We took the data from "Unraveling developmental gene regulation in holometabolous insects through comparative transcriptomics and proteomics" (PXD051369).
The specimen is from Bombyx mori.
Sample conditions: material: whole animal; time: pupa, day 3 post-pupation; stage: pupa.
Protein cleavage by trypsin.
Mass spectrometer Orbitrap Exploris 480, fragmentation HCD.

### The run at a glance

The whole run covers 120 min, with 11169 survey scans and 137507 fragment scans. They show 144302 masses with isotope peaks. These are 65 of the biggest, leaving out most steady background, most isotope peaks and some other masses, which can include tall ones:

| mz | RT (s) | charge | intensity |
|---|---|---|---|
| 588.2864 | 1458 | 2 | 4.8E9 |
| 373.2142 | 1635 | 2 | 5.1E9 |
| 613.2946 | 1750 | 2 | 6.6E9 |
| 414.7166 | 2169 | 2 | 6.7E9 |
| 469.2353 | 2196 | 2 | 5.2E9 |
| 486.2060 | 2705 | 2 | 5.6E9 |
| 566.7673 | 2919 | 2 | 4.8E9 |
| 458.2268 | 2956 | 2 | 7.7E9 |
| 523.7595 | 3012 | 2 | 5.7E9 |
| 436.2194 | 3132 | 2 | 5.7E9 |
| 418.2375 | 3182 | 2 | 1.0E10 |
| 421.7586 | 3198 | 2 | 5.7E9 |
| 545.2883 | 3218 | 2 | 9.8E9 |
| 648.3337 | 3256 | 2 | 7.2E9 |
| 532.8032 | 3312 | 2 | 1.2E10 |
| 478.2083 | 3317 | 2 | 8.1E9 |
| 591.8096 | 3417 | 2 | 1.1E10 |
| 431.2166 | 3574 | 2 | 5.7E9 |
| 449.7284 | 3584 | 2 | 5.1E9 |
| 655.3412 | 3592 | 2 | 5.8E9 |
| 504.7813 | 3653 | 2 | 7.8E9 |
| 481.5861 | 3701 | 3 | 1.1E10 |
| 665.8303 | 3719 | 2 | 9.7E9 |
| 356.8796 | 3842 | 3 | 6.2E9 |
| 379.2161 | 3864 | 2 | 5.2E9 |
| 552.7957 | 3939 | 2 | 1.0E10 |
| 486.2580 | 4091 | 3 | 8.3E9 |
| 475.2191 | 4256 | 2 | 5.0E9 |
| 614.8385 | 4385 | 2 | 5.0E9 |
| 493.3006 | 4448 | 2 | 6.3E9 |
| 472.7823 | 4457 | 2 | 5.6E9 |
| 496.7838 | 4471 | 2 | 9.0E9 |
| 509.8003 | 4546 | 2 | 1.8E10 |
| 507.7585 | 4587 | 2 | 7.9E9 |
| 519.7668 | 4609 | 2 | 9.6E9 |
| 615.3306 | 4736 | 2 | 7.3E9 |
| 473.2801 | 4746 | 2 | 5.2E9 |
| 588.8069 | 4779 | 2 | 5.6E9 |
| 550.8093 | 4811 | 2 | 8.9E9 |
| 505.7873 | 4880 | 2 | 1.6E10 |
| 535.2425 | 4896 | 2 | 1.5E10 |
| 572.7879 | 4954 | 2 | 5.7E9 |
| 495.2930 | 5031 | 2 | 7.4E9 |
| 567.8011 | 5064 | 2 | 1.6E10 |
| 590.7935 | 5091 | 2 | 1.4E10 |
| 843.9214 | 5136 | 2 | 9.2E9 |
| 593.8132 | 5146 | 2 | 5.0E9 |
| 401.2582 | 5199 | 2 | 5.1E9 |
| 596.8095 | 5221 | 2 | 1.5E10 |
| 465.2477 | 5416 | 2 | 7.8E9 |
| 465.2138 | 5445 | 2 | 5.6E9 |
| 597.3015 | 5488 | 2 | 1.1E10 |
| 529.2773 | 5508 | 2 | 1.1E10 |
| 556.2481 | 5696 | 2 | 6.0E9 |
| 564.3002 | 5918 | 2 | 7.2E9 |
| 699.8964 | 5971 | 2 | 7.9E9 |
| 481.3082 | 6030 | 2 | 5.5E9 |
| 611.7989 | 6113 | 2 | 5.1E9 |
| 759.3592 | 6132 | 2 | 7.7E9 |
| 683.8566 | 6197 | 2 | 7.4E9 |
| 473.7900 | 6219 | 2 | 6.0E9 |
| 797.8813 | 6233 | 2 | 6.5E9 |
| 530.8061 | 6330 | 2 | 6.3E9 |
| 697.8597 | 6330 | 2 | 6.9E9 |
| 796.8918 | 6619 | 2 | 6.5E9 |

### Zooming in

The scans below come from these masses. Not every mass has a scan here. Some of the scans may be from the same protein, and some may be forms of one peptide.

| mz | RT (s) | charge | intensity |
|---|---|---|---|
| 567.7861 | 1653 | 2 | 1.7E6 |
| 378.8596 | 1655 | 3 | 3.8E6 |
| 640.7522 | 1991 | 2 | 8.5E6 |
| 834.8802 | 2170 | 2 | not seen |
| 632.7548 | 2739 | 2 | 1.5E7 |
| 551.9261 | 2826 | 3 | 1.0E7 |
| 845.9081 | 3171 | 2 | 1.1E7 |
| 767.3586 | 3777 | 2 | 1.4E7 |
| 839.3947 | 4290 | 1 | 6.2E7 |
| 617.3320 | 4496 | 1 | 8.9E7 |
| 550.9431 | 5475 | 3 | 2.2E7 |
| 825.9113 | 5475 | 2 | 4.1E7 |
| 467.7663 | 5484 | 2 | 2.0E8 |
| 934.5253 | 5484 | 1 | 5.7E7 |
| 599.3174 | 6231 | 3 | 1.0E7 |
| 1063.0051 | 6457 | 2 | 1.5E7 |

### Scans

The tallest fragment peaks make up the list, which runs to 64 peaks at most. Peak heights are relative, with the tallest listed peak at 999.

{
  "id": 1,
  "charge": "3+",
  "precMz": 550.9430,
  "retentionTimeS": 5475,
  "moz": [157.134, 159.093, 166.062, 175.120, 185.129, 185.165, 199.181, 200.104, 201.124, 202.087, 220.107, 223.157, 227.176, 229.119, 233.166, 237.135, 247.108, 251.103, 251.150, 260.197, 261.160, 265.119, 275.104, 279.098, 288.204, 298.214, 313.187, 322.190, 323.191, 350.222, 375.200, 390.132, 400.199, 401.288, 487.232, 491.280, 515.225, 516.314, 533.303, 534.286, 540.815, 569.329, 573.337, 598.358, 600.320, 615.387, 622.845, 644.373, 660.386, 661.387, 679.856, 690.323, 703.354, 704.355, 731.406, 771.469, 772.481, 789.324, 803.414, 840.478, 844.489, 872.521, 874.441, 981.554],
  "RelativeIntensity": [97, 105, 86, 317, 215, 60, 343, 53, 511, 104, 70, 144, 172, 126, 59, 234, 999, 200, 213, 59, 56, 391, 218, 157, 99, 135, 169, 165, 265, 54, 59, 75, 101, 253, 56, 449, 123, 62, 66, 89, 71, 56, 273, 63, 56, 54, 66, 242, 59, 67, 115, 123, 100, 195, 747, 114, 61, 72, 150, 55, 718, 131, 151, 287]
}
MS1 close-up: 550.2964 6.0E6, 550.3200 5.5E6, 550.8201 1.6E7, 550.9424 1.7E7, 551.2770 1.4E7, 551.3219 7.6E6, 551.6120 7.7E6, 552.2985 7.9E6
Fragment annotation:
- y(1) +R, 175.12
- y(2) +L, 288.20
- y(3) +L, 401.29
- y(4) +D, 516.31
- y(5) +G, 573.34
- y(6) +A, 644.37
- y(7) +S, 731.41
- y(8) +L, 844.49
- y(9) +H, 981.55
- y(9)++, 491.28
- y(10)++ +V, 540.82
- y(12)++ +DY, 679.86
- b(2)-H2O, 275.10
- b(3)-H2O, 390.13
- b(6)-H2O, 789.32
- a(2), 265.12
- internal VHL, 350.22
- internal YVH, 400.20
- internal DYVH, 515.23
Sequence: EYDYVHLSAGDLLR, 99%
Protein: UMP-CMP kinase (732890, Q1HQ94)

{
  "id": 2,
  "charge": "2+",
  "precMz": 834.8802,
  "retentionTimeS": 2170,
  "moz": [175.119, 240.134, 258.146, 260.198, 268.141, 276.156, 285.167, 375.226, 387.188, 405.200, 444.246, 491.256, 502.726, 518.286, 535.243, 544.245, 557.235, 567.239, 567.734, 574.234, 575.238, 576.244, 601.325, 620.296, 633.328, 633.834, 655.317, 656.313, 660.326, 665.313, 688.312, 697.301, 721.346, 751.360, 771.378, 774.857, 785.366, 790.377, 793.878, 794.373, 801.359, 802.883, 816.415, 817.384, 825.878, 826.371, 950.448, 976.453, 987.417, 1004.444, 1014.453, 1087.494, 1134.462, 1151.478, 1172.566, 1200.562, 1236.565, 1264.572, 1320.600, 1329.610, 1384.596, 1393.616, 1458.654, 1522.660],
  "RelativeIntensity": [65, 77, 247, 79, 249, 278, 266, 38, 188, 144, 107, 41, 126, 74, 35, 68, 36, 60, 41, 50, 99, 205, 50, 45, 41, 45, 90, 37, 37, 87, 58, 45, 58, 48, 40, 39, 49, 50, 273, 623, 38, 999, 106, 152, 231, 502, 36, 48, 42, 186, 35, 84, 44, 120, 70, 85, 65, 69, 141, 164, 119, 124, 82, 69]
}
Fragment annotation:
- y(2) +EK, 276.16
- y(3) +E, 405.20
- y(4) +I, 518.29
- y(5) +M(+15.99), 665.31
- y(6) +E, 794.37
- y(8) +YG, 1014.45
- y(12), 1384.60
- b(2) +QR, 285.17
- b(6), 655.32
- b(9) +YGE, 1004.44
- b(9)++, 502.73
- b(10) +M(+15.99), 1151.48
- b(10)++, 576.24
- b(11) +I, 1264.57
- b(12) +E, 1393.62
- b(12)++, 697.30
- b(13) +E, 1522.66
- y(2)-H2O, 258.15
- y(3)-H2O, 387.19
- y(5)-CH4SO, 601.33
- y(8)-CH4SO, 950.45
- y(12)-CH4SO, 1320.60
- b(2)-NH3, 268.14
- b(7)-NH3, 801.36
- b(9)-NH3, 987.42
- b(10)-NH3, 1134.46
- b(10)-H2O++, 567.24
- b(10)-NH3++, 567.73
- b(11)-CH4SO, 1200.56
- b(12)-CH4SO, 1329.61
- b(12)-H2O++, 688.31
- b(13)-CH4SO, 1458.65
- a(9), 976.45
- a(11), 1236.57
- precursor-CH4SO++, 802.88
- precursor-H2O++, 825.88
- precursor-NH3++, 826.37
Sequence: QRPGSEYGEM(+15.99)IEEK, 99%
Protein: UMP-CMP kinase (732890, Q1HQ94)

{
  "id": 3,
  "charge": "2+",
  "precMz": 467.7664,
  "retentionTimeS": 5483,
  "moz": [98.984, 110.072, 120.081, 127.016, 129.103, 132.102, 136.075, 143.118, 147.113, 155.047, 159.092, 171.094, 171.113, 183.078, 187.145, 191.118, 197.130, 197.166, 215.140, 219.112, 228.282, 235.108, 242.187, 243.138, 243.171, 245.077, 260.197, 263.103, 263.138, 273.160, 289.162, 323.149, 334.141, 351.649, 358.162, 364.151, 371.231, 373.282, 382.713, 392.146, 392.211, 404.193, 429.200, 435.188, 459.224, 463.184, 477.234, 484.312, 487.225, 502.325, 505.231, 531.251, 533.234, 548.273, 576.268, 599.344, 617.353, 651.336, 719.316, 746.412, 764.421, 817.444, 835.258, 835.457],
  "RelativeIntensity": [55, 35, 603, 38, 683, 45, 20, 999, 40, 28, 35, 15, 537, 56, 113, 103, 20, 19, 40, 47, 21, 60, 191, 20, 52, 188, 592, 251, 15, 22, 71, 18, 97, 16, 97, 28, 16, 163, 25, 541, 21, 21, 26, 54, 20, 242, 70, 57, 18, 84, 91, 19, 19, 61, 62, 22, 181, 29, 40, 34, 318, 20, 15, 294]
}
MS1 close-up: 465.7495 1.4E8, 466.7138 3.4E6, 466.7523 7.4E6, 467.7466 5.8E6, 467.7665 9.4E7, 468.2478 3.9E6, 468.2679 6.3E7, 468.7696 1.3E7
Fragment annotation:
- y(1) +L, 132.10
- y(2) +K, 260.20
- y(3) +I, 373.28
- y(4) +E, 502.33
- y(5) +D, 617.35
- y(6) +F, 764.42
- y(6)++, 382.71
- y(7) +A, 835.46
- b(2) +VA, 171.11
- y(2)-H2O, 242.19
- y(2)-NH3, 243.17
- y(4)-H2O, 484.31
- y(5)-H2O, 599.34
- y(6)-H2O, 746.41
- y(7)-H2O, 817.44
- a(2), 143.12
- internal AF-CO, 191.12
- internal AF, 219.11
- internal FD-CO, 235.11
- internal DE, 245.08
- internal FD, 263.10
- internal AFD, 334.14
- internal DEI, 358.16
- internal EIK, 371.23
- internal FDE, 392.15
- internal AFDE, 463.18
- internal FDEI, 505.23
- F immonium, 120.08
Sequence: VAFDEIKL, 99%
Protein: UMP-CMP kinase (732890, Q1HQ94)

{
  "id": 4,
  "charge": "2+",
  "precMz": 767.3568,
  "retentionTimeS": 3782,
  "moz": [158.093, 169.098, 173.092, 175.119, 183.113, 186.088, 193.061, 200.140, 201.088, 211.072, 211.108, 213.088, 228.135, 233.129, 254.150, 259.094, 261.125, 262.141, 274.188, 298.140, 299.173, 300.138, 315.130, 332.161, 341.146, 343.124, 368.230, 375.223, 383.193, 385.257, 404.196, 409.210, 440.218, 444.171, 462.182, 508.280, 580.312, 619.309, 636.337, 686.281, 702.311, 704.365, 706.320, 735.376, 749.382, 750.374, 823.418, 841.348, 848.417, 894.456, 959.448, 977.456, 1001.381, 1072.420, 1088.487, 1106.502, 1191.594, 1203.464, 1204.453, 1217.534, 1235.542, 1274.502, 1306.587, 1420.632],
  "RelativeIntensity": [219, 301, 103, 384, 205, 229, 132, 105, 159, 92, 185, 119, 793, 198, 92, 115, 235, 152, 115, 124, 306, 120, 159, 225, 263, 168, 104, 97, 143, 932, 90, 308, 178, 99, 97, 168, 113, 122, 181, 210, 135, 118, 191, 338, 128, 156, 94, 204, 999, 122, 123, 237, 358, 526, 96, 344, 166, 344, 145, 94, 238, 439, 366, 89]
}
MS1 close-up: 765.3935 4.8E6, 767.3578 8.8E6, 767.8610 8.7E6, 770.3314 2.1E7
Fragment annotation:
- y(2) +DK, 262.14
- y(3) +F, 409.21
- y(4) +V, 508.28
- y(5) +Q, 636.34
- y(7) +PD, 848.42
- y(8) +E, 977.46
- y(9) +E, 1106.50
- y(10) +E, 1235.54
- y(11) +A, 1306.59
- y(12) +N, 1420.63
- b(2) +IN, 228.14
- b(3) +A, 299.17
- y(5)-NH3, 619.31
- y(8)-H2O, 959.45
- y(9)-H2O, 1088.49
- y(10)-H2O, 1217.53
- y(12)-NH3++, 702.31
- b(2)-NH3, 211.11
- a(2), 200.14
- internal NAE, 315.13
- internal PDQ, 341.15
- internal PDQV, 440.22
- internal NAEE, 444.17
Sequence: INAEEEPDQVFDK, 99%
Protein: UMP-CMP kinase (732890, Q1HQ94)

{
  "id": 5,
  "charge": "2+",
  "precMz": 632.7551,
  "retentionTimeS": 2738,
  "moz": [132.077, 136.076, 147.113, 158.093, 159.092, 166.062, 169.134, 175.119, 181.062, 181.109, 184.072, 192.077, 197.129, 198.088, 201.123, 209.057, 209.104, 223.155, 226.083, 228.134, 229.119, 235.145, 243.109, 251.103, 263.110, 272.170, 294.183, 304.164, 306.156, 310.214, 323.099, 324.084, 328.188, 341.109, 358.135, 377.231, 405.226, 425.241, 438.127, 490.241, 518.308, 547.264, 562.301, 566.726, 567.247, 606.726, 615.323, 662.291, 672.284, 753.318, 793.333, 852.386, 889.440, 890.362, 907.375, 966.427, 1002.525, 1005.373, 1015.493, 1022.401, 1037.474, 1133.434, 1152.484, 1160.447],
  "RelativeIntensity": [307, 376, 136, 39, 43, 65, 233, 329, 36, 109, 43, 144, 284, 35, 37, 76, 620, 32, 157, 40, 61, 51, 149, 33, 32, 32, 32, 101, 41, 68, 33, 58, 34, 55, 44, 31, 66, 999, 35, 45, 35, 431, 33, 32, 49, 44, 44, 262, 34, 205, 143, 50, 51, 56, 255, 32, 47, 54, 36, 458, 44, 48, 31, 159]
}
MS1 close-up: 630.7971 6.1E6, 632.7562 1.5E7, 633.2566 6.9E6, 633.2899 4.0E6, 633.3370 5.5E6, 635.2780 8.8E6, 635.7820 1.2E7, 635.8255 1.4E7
Fragment annotation:
- y(1) +R, 175.12
- y(2) +E, 304.16
- y(3) +W, 490.24
- y(4) +G, 547.26
- y(5) +D, 662.29
- y(6) +M, 793.33
- y(7) +N, 907.38
- y(8) +D, 1022.40
- b(2) +NQ, 243.11
- b(3) +D, 358.14
- y(1)-NH3, 158.09
- y(8)-NH3, 1005.37
- y(9)-NH3, 1133.43
- y(9)-H2O++, 566.73
- b(2)-NH3, 226.08
- b(3)-NH3, 341.11
- W immonium, 159.09
Sequence: NQDNMDGWER, 99%
Protein: UMP-CMP kinase (732890, Q1HQ94)

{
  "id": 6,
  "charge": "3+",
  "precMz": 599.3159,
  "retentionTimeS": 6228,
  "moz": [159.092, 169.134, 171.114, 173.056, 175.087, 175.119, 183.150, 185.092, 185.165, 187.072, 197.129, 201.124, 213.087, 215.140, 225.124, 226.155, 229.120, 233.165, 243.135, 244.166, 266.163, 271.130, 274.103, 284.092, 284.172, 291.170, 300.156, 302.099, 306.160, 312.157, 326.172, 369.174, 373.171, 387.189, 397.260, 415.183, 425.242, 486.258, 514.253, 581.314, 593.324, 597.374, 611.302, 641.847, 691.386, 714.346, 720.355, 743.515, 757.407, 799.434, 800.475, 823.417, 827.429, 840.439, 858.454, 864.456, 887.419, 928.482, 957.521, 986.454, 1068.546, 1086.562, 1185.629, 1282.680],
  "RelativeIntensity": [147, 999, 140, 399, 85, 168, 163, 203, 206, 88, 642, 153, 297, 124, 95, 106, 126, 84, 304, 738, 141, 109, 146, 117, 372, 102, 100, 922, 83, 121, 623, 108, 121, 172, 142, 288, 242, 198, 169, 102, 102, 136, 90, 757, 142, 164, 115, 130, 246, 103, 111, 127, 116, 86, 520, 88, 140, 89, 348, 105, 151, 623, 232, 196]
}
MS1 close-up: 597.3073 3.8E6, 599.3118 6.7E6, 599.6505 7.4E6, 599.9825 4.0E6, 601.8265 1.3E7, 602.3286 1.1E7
Fragment annotation:
- y(2) +HK, 284.17
- y(3) +L, 397.26
- y(5) +SL, 597.37
- y(6) +C(+57.02), 757.41
- y(7) +T, 858.45
- y(8) +V, 957.52
- y(9) +E, 1086.56
- y(10) +V, 1185.63
- y(10)++, 593.32
- y(11) +P, 1282.68
- y(11)++, 641.85
- y(12)++ +V, 691.39
- b(2) +N(+0.98)G, 173.06
- b(3) +E, 302.10
- b(4) +I, 415.18
- b(5) +V, 514.25
- b(6) +P, 611.30
- y(2)-H2O, 266.16
- y(7)-H2O, 840.44
- y(9)-H2O, 1068.55
- b(3)-H2O, 284.09
- a(3), 274.10
- a(4), 387.19
- a(5), 486.26
- internal VP-CO, 169.13
- internal GE, 187.07
- internal VP, 197.13
- internal VT, 201.12
- internal EI-CO, 215.14
- internal EI-H2O, 225.12
- internal VE, 229.12
- internal EI, 243.14
- internal GEI, 300.16
- internal PVE, 326.17
- internal VPVE, 425.24
Sequence: N(+0.98)GEIVPVEVTC(+57.02)SLLHK, 95%
Protein: UMP-CMP kinase (732890, Q1HQ94)

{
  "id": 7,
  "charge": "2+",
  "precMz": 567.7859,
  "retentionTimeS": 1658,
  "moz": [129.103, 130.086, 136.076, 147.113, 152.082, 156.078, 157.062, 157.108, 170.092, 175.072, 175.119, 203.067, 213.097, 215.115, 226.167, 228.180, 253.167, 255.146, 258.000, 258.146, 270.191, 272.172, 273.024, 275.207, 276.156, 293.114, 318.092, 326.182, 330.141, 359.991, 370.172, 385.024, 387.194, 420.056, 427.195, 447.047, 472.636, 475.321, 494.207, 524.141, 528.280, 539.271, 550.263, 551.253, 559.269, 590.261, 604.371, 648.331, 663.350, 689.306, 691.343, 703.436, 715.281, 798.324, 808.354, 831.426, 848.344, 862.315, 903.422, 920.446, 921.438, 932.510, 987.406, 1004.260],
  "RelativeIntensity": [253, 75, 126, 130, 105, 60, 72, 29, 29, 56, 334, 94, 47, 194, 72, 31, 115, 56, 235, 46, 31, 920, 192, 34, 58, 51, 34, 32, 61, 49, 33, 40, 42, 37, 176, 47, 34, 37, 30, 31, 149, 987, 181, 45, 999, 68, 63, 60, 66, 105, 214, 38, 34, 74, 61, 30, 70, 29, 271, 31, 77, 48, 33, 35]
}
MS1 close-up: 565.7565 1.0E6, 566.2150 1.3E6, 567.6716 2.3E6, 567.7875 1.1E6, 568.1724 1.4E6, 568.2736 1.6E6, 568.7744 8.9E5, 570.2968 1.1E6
Fragment annotation:
- y(1) +K, 147.11
- y(2) +K, 275.21
- y(4) +SL, 475.32
- y(5) +E, 604.37
- y(6) +V, 703.44
- y(8) +DN, 932.51
- b(2) +SD, 203.07
- b(3) +D, 318.09
- y(1)-H2O, 129.10
- y(1)-NH3, 130.09
- a(2), 175.07
- precursor-NH3++, 559.27
Sequence: SDDNVESLKK, 99%
Protein: UMP-CMP kinase (732890, Q1HQ94)

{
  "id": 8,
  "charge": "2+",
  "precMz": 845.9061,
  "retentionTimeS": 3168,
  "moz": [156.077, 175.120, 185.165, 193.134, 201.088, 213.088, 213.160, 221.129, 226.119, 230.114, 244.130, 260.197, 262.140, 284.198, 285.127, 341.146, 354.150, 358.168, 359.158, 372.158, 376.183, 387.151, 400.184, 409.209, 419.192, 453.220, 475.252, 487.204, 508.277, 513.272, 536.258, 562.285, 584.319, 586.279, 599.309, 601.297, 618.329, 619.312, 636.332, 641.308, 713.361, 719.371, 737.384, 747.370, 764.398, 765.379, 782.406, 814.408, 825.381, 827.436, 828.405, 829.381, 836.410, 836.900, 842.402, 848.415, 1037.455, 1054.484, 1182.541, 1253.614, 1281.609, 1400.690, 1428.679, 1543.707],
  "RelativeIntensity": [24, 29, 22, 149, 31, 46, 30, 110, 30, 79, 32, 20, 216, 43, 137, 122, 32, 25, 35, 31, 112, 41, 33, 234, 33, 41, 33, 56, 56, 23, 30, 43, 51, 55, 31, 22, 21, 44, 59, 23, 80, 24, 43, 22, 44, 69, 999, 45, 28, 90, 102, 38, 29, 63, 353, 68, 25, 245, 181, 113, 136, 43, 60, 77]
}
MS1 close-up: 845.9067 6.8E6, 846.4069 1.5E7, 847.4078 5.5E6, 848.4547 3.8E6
Fragment annotation:
- y(2) +DK, 262.14
- y(3) +F, 409.21
- y(4) +V, 508.28
- y(5) +Q, 636.33
- y(7) +PD, 848.42
- b(5), 584.32
- b(6) +E, 713.36
- b(7) +E, 842.40
- b(9) +PD, 1054.48
- b(10) +Q, 1182.54
- b(11) +V, 1281.61
- b(11)++, 641.31
- b(12) +F, 1428.68
- b(13) +D, 1543.71
- y(2)-H2O, 244.13
- y(5)-H2O, 618.33
- y(5)-NH3, 619.31
- b(7)-NH3, 825.38
- b(9)-NH3, 1037.46
- a(7), 814.41
- a(11), 1253.61
- a(12), 1400.69
- precursor-H2O++, 836.41
- precursor-NH3++, 836.90
- internal PDQ, 341.15
Sequence: RINAEEEPDQVFDK selected as M+1, 99%
Protein: UMP-CMP kinase (732890, Q1HQ94)

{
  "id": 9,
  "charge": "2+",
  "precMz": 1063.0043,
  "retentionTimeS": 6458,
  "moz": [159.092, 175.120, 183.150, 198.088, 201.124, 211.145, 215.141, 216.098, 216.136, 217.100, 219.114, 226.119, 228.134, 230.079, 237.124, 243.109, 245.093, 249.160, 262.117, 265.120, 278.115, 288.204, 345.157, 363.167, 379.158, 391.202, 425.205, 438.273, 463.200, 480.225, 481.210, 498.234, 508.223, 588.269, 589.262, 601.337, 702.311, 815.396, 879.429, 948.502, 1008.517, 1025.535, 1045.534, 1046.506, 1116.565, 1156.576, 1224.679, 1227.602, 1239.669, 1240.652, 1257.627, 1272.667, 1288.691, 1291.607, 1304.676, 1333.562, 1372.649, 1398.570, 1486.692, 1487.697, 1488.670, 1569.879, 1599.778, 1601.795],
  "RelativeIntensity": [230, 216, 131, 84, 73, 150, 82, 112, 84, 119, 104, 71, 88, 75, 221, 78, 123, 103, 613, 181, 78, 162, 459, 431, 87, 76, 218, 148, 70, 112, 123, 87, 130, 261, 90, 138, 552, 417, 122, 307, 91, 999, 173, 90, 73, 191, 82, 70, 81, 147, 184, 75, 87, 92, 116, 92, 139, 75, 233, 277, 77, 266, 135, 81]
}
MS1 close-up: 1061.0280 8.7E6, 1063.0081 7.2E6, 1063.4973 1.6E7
Fragment annotation:
- y(3) +YDK, 425.21
- y(4) +Y, 588.27
- y(5) +N, 702.31
- y(6) +I, 815.40
- y(8) +PI, 1025.54
- y(9) +M, 1156.58
- y(10) +T, 1257.63
- y(11) +D, 1372.65
- y(12) +N, 1486.69
- y(13) +L, 1599.78
- b(2) +FN, 262.12
- b(3) +T, 363.17
- b(2)-NH3, 245.09
- b(3)-H2O, 345.16
- b(4)-H2O, 508.22
- internal PI-CO, 183.15
- internal NT-H2O, 198.09
- internal PI, 211.15
- internal NT, 216.10
- internal LN, 228.13
- internal ND, 230.08
- internal TY-CO, 237.12
- internal TY, 265.12
- internal NY, 278.12
- internal YLN, 391.20
- internal PIIN, 438.27
- internal PIINY, 601.34
- y(12) 13C, 1487.70
Sequence: FNTYLNDTMPIINYYDK, 99%
Protein: UMP-CMP kinase (732890, Q1HQ94)

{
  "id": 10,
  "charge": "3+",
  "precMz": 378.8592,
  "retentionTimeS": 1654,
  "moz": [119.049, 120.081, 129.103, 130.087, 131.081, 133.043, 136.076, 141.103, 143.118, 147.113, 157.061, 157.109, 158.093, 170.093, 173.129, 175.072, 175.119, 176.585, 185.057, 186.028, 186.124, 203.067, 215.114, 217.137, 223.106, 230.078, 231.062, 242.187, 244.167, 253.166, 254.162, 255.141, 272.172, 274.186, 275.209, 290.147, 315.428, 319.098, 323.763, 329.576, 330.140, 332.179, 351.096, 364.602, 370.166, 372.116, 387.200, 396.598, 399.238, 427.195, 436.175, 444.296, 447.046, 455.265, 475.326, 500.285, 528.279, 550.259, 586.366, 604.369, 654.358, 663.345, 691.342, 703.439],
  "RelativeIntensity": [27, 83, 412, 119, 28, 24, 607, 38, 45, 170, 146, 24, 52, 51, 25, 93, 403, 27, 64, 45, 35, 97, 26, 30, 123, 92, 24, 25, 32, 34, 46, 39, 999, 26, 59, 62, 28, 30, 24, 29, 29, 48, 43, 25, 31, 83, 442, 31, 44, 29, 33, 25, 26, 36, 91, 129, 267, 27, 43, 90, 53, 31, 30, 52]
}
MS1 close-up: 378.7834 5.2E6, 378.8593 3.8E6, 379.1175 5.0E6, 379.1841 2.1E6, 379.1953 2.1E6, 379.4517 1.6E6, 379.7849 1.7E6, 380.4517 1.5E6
Same neutral mass as scan 7, at another charge and at about the same time. Recurring here: that scan's b(2), y(1), y(2), y(4), y(5) and y(6).
Fragment annotation:
- y(1) +K, 147.11
- y(2) +K, 275.21
- y(4) +SL, 475.33
- y(5) +E, 604.37
- y(6) +V, 703.44
- b(2) +SD, 203.07
- y(1)-H2O, 129.10
- y(1)-NH3, 130.09
- b(2)-H2O, 185.06
- a(2), 175.07
Sequence: SDDNVESLKK, 90%
Protein: UMP-CMP kinase (732890, Q1HQ94)

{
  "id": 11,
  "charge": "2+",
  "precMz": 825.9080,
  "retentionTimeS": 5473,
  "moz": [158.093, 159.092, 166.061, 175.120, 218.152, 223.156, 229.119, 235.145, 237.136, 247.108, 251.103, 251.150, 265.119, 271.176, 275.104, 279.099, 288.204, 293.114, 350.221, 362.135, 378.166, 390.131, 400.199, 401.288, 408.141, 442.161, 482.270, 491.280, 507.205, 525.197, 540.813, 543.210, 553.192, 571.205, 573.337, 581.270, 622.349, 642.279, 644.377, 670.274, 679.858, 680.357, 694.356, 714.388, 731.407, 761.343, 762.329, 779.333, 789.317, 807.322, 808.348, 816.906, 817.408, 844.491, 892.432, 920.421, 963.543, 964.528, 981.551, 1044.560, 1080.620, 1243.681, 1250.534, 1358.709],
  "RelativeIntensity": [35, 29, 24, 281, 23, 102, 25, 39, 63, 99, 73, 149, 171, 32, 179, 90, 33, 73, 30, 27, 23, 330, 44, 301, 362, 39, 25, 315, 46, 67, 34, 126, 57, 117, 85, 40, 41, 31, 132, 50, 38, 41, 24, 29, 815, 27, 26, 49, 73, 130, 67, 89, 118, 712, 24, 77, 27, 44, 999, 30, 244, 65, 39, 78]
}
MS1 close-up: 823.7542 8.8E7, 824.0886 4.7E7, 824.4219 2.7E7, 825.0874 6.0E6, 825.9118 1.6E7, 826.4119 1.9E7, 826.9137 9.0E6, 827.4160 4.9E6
The same neutral mass as scan 1, at another charge and at about the same time. The peaks in common include that scan's y(5), y(6), y(7), y(8), y(9), y(9)++, y(10)++ and y(12)++.
Fragment annotation:
- y(1) +R, 175.12
- y(2) +L, 288.20
- y(3) +L, 401.29
- y(5) +GD, 573.34
- y(6) +A, 644.38
- y(7) +S, 731.41
- y(8) +L, 844.49
- y(9) +H, 981.55
- y(9)++, 491.28
- y(10) +V, 1080.62
- y(10)++, 540.81
- y(11) +Y, 1243.68
- y(11)++, 622.35
- y(12) +D, 1358.71
- y(12)++, 679.86
- b(2) +EY, 293.11
- b(3) +D, 408.14
- b(4) +Y, 571.21
- b(5) +V, 670.27
- b(7) +HL, 920.42
- b(11), 1250.53
- y(1)-NH3, 158.09
- y(2)-NH3, 271.18
- y(9)-H2O, 963.54
- y(9)-NH3, 964.53
- y(9)-H2O++, 482.27
- b(2)-H2O, 275.10
- b(3)-H2O, 390.13
- b(4)-H2O, 553.19
- b(6)-H2O, 789.32
- a(2), 265.12
- a(4), 543.21
- a(5), 642.28
- precursor-H2O++, 816.91
- internal HL-CO, 223.16
- internal DL, 229.12
- internal VH, 237.14
- internal YD-CO, 251.10
- internal HL, 251.15
- internal YD, 279.10
- internal VHL, 350.22
- internal DYV, 378.17
- internal YVH, 400.20
- internal YDY, 442.16
- y(12)++ 13C, 680.36
- precursor-H2O++ 13C, 817.41
Sequence: EYDYVHLSAGDLLR, 99%
Protein: UMP-CMP kinase (732890, Q1HQ94)

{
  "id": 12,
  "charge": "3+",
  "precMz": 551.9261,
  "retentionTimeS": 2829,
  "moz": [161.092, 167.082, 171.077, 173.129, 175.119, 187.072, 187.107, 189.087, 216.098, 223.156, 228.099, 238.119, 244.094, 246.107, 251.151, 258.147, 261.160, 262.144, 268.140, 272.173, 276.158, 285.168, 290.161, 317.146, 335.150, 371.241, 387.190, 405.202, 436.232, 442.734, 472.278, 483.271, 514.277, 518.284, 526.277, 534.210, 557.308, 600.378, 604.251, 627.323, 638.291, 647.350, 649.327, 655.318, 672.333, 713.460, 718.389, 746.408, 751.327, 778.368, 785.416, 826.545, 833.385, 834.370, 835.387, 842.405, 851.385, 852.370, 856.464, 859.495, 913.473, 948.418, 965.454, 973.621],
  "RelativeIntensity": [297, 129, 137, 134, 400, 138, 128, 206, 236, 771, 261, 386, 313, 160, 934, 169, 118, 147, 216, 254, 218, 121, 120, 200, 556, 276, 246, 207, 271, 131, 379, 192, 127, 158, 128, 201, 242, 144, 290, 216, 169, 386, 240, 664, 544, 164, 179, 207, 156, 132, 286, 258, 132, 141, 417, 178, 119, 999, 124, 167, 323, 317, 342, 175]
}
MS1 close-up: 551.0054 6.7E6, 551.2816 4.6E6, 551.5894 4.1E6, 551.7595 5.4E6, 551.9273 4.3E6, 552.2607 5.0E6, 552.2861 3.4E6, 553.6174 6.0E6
Fragment annotation:
- y(2) +EK, 276.16
- y(3) +E, 405.20
- y(4) +I, 518.28
- y(5) +M, 649.33
- y(6) +E, 778.37
- y(7) +G, 835.39
- b(2) +QR, 285.17
- b(5) +PGS, 526.28
- b(6) +E, 655.32
- y(2)-H2O, 258.15
- y(3)-H2O, 387.19
- b(2)-NH3, 268.14
- b(6)-NH3, 638.29
- a(6), 627.32
Sequence: QRPGSEYGEMIEEK selected as M+1, 99%
Protein: UMP-CMP kinase (732890, Q1HQ94)

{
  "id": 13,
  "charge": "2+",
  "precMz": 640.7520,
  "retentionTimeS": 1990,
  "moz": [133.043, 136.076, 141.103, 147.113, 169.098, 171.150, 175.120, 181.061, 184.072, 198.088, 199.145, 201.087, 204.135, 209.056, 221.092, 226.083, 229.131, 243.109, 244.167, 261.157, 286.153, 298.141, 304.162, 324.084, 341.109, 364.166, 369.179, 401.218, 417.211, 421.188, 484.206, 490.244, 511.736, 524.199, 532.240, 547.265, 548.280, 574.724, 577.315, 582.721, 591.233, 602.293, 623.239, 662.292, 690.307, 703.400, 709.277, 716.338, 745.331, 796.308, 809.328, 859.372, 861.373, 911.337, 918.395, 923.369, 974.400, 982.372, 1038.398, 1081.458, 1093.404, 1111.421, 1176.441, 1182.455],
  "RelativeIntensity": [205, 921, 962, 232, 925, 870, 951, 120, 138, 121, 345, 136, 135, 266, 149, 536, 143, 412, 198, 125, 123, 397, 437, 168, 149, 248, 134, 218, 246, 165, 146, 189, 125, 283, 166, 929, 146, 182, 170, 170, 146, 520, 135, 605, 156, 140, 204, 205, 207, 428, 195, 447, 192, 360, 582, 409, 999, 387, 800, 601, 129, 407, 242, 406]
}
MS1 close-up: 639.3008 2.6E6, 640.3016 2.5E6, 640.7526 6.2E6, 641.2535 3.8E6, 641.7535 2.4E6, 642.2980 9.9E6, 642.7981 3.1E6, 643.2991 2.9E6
Relative to scan 5, this peptide measures about 15.99 Da heavier. Recurring here: scan 5's b(2), y(1), y(2), y(3), y(4) and y(5). Moved by the same mass: scan 5's y(6) to 809.33, y(7) to 923.37, y(8) to 1038.40.
Fragment annotation:
- y(1) +R, 175.12
- y(2) +E, 304.16
- y(3) +W, 490.24
- y(4) +G, 547.27
- y(5) +D, 662.29
- y(6) +M(+15.99), 809.33
- y(7) +N, 923.37
- y(8) +D, 1038.40
- b(2) +NQ, 243.11
- y(2)-H2O, 286.15
- y(6)-CH4SO, 745.33
- y(7)-CH4SO, 859.37
- y(8)-CH4SO, 974.40
- y(9)-H2O++, 574.72
- b(2)-NH3, 226.08
- b(3)-NH3, 341.11
Sequence: NQDNM(+15.99)DGWER, 99%
Protein: UMP-CMP kinase (732890, Q1HQ94)

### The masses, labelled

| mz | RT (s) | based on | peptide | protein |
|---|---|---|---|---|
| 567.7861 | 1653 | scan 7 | SDDNVESLKK | UMP-CMP kinase (Q1HQ94) |
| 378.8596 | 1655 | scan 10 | SDDNVESLKK | UMP-CMP kinase (Q1HQ94) |
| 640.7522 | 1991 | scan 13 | NQDNM(+15.99)DGWER | UMP-CMP kinase (Q1HQ94) |
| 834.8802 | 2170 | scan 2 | QRPGSEYGEM(+15.99)IEEK | UMP-CMP kinase (Q1HQ94) |
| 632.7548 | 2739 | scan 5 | NQDNMDGWER | UMP-CMP kinase (Q1HQ94) |
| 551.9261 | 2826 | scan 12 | QRPGSEYGEMIEEK selected as M+1 | UMP-CMP kinase (Q1HQ94) |
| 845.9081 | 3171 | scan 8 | RINAEEEPDQVFDK selected as M+1 | UMP-CMP kinase (Q1HQ94) |
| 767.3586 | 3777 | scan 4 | INAEEEPDQVFDK | UMP-CMP kinase (Q1HQ94) |
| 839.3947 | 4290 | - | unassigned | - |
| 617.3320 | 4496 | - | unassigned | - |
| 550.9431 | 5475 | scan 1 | EYDYVHLSAGDLLR | UMP-CMP kinase (Q1HQ94) |
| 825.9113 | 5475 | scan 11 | EYDYVHLSAGDLLR | UMP-CMP kinase (Q1HQ94) |
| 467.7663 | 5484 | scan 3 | VAFDEIKL | UMP-CMP kinase (Q1HQ94) |
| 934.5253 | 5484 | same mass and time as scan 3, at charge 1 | VAFDEIKL | UMP-CMP kinase (Q1HQ94) |
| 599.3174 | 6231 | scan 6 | N(+0.98)GEIVPVEVTC(+57.02)SLLHK | UMP-CMP kinase (Q1HQ94) |
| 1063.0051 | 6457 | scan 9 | FNTYLNDTMPIINYYDK | UMP-CMP kinase (Q1HQ94) |

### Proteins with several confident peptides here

- Scans 1, 2, 3, 4, 5, 6, 7, 8, 9, 10, 11, 12 and 13: 9 peptides of UMP-CMP kinase (732890, Q1HQ94). These scans cover residues 41-54, 58-71, 74-89, 107-116, 152-161, 163-179, 185-198 and 201-208 of its 209 residues.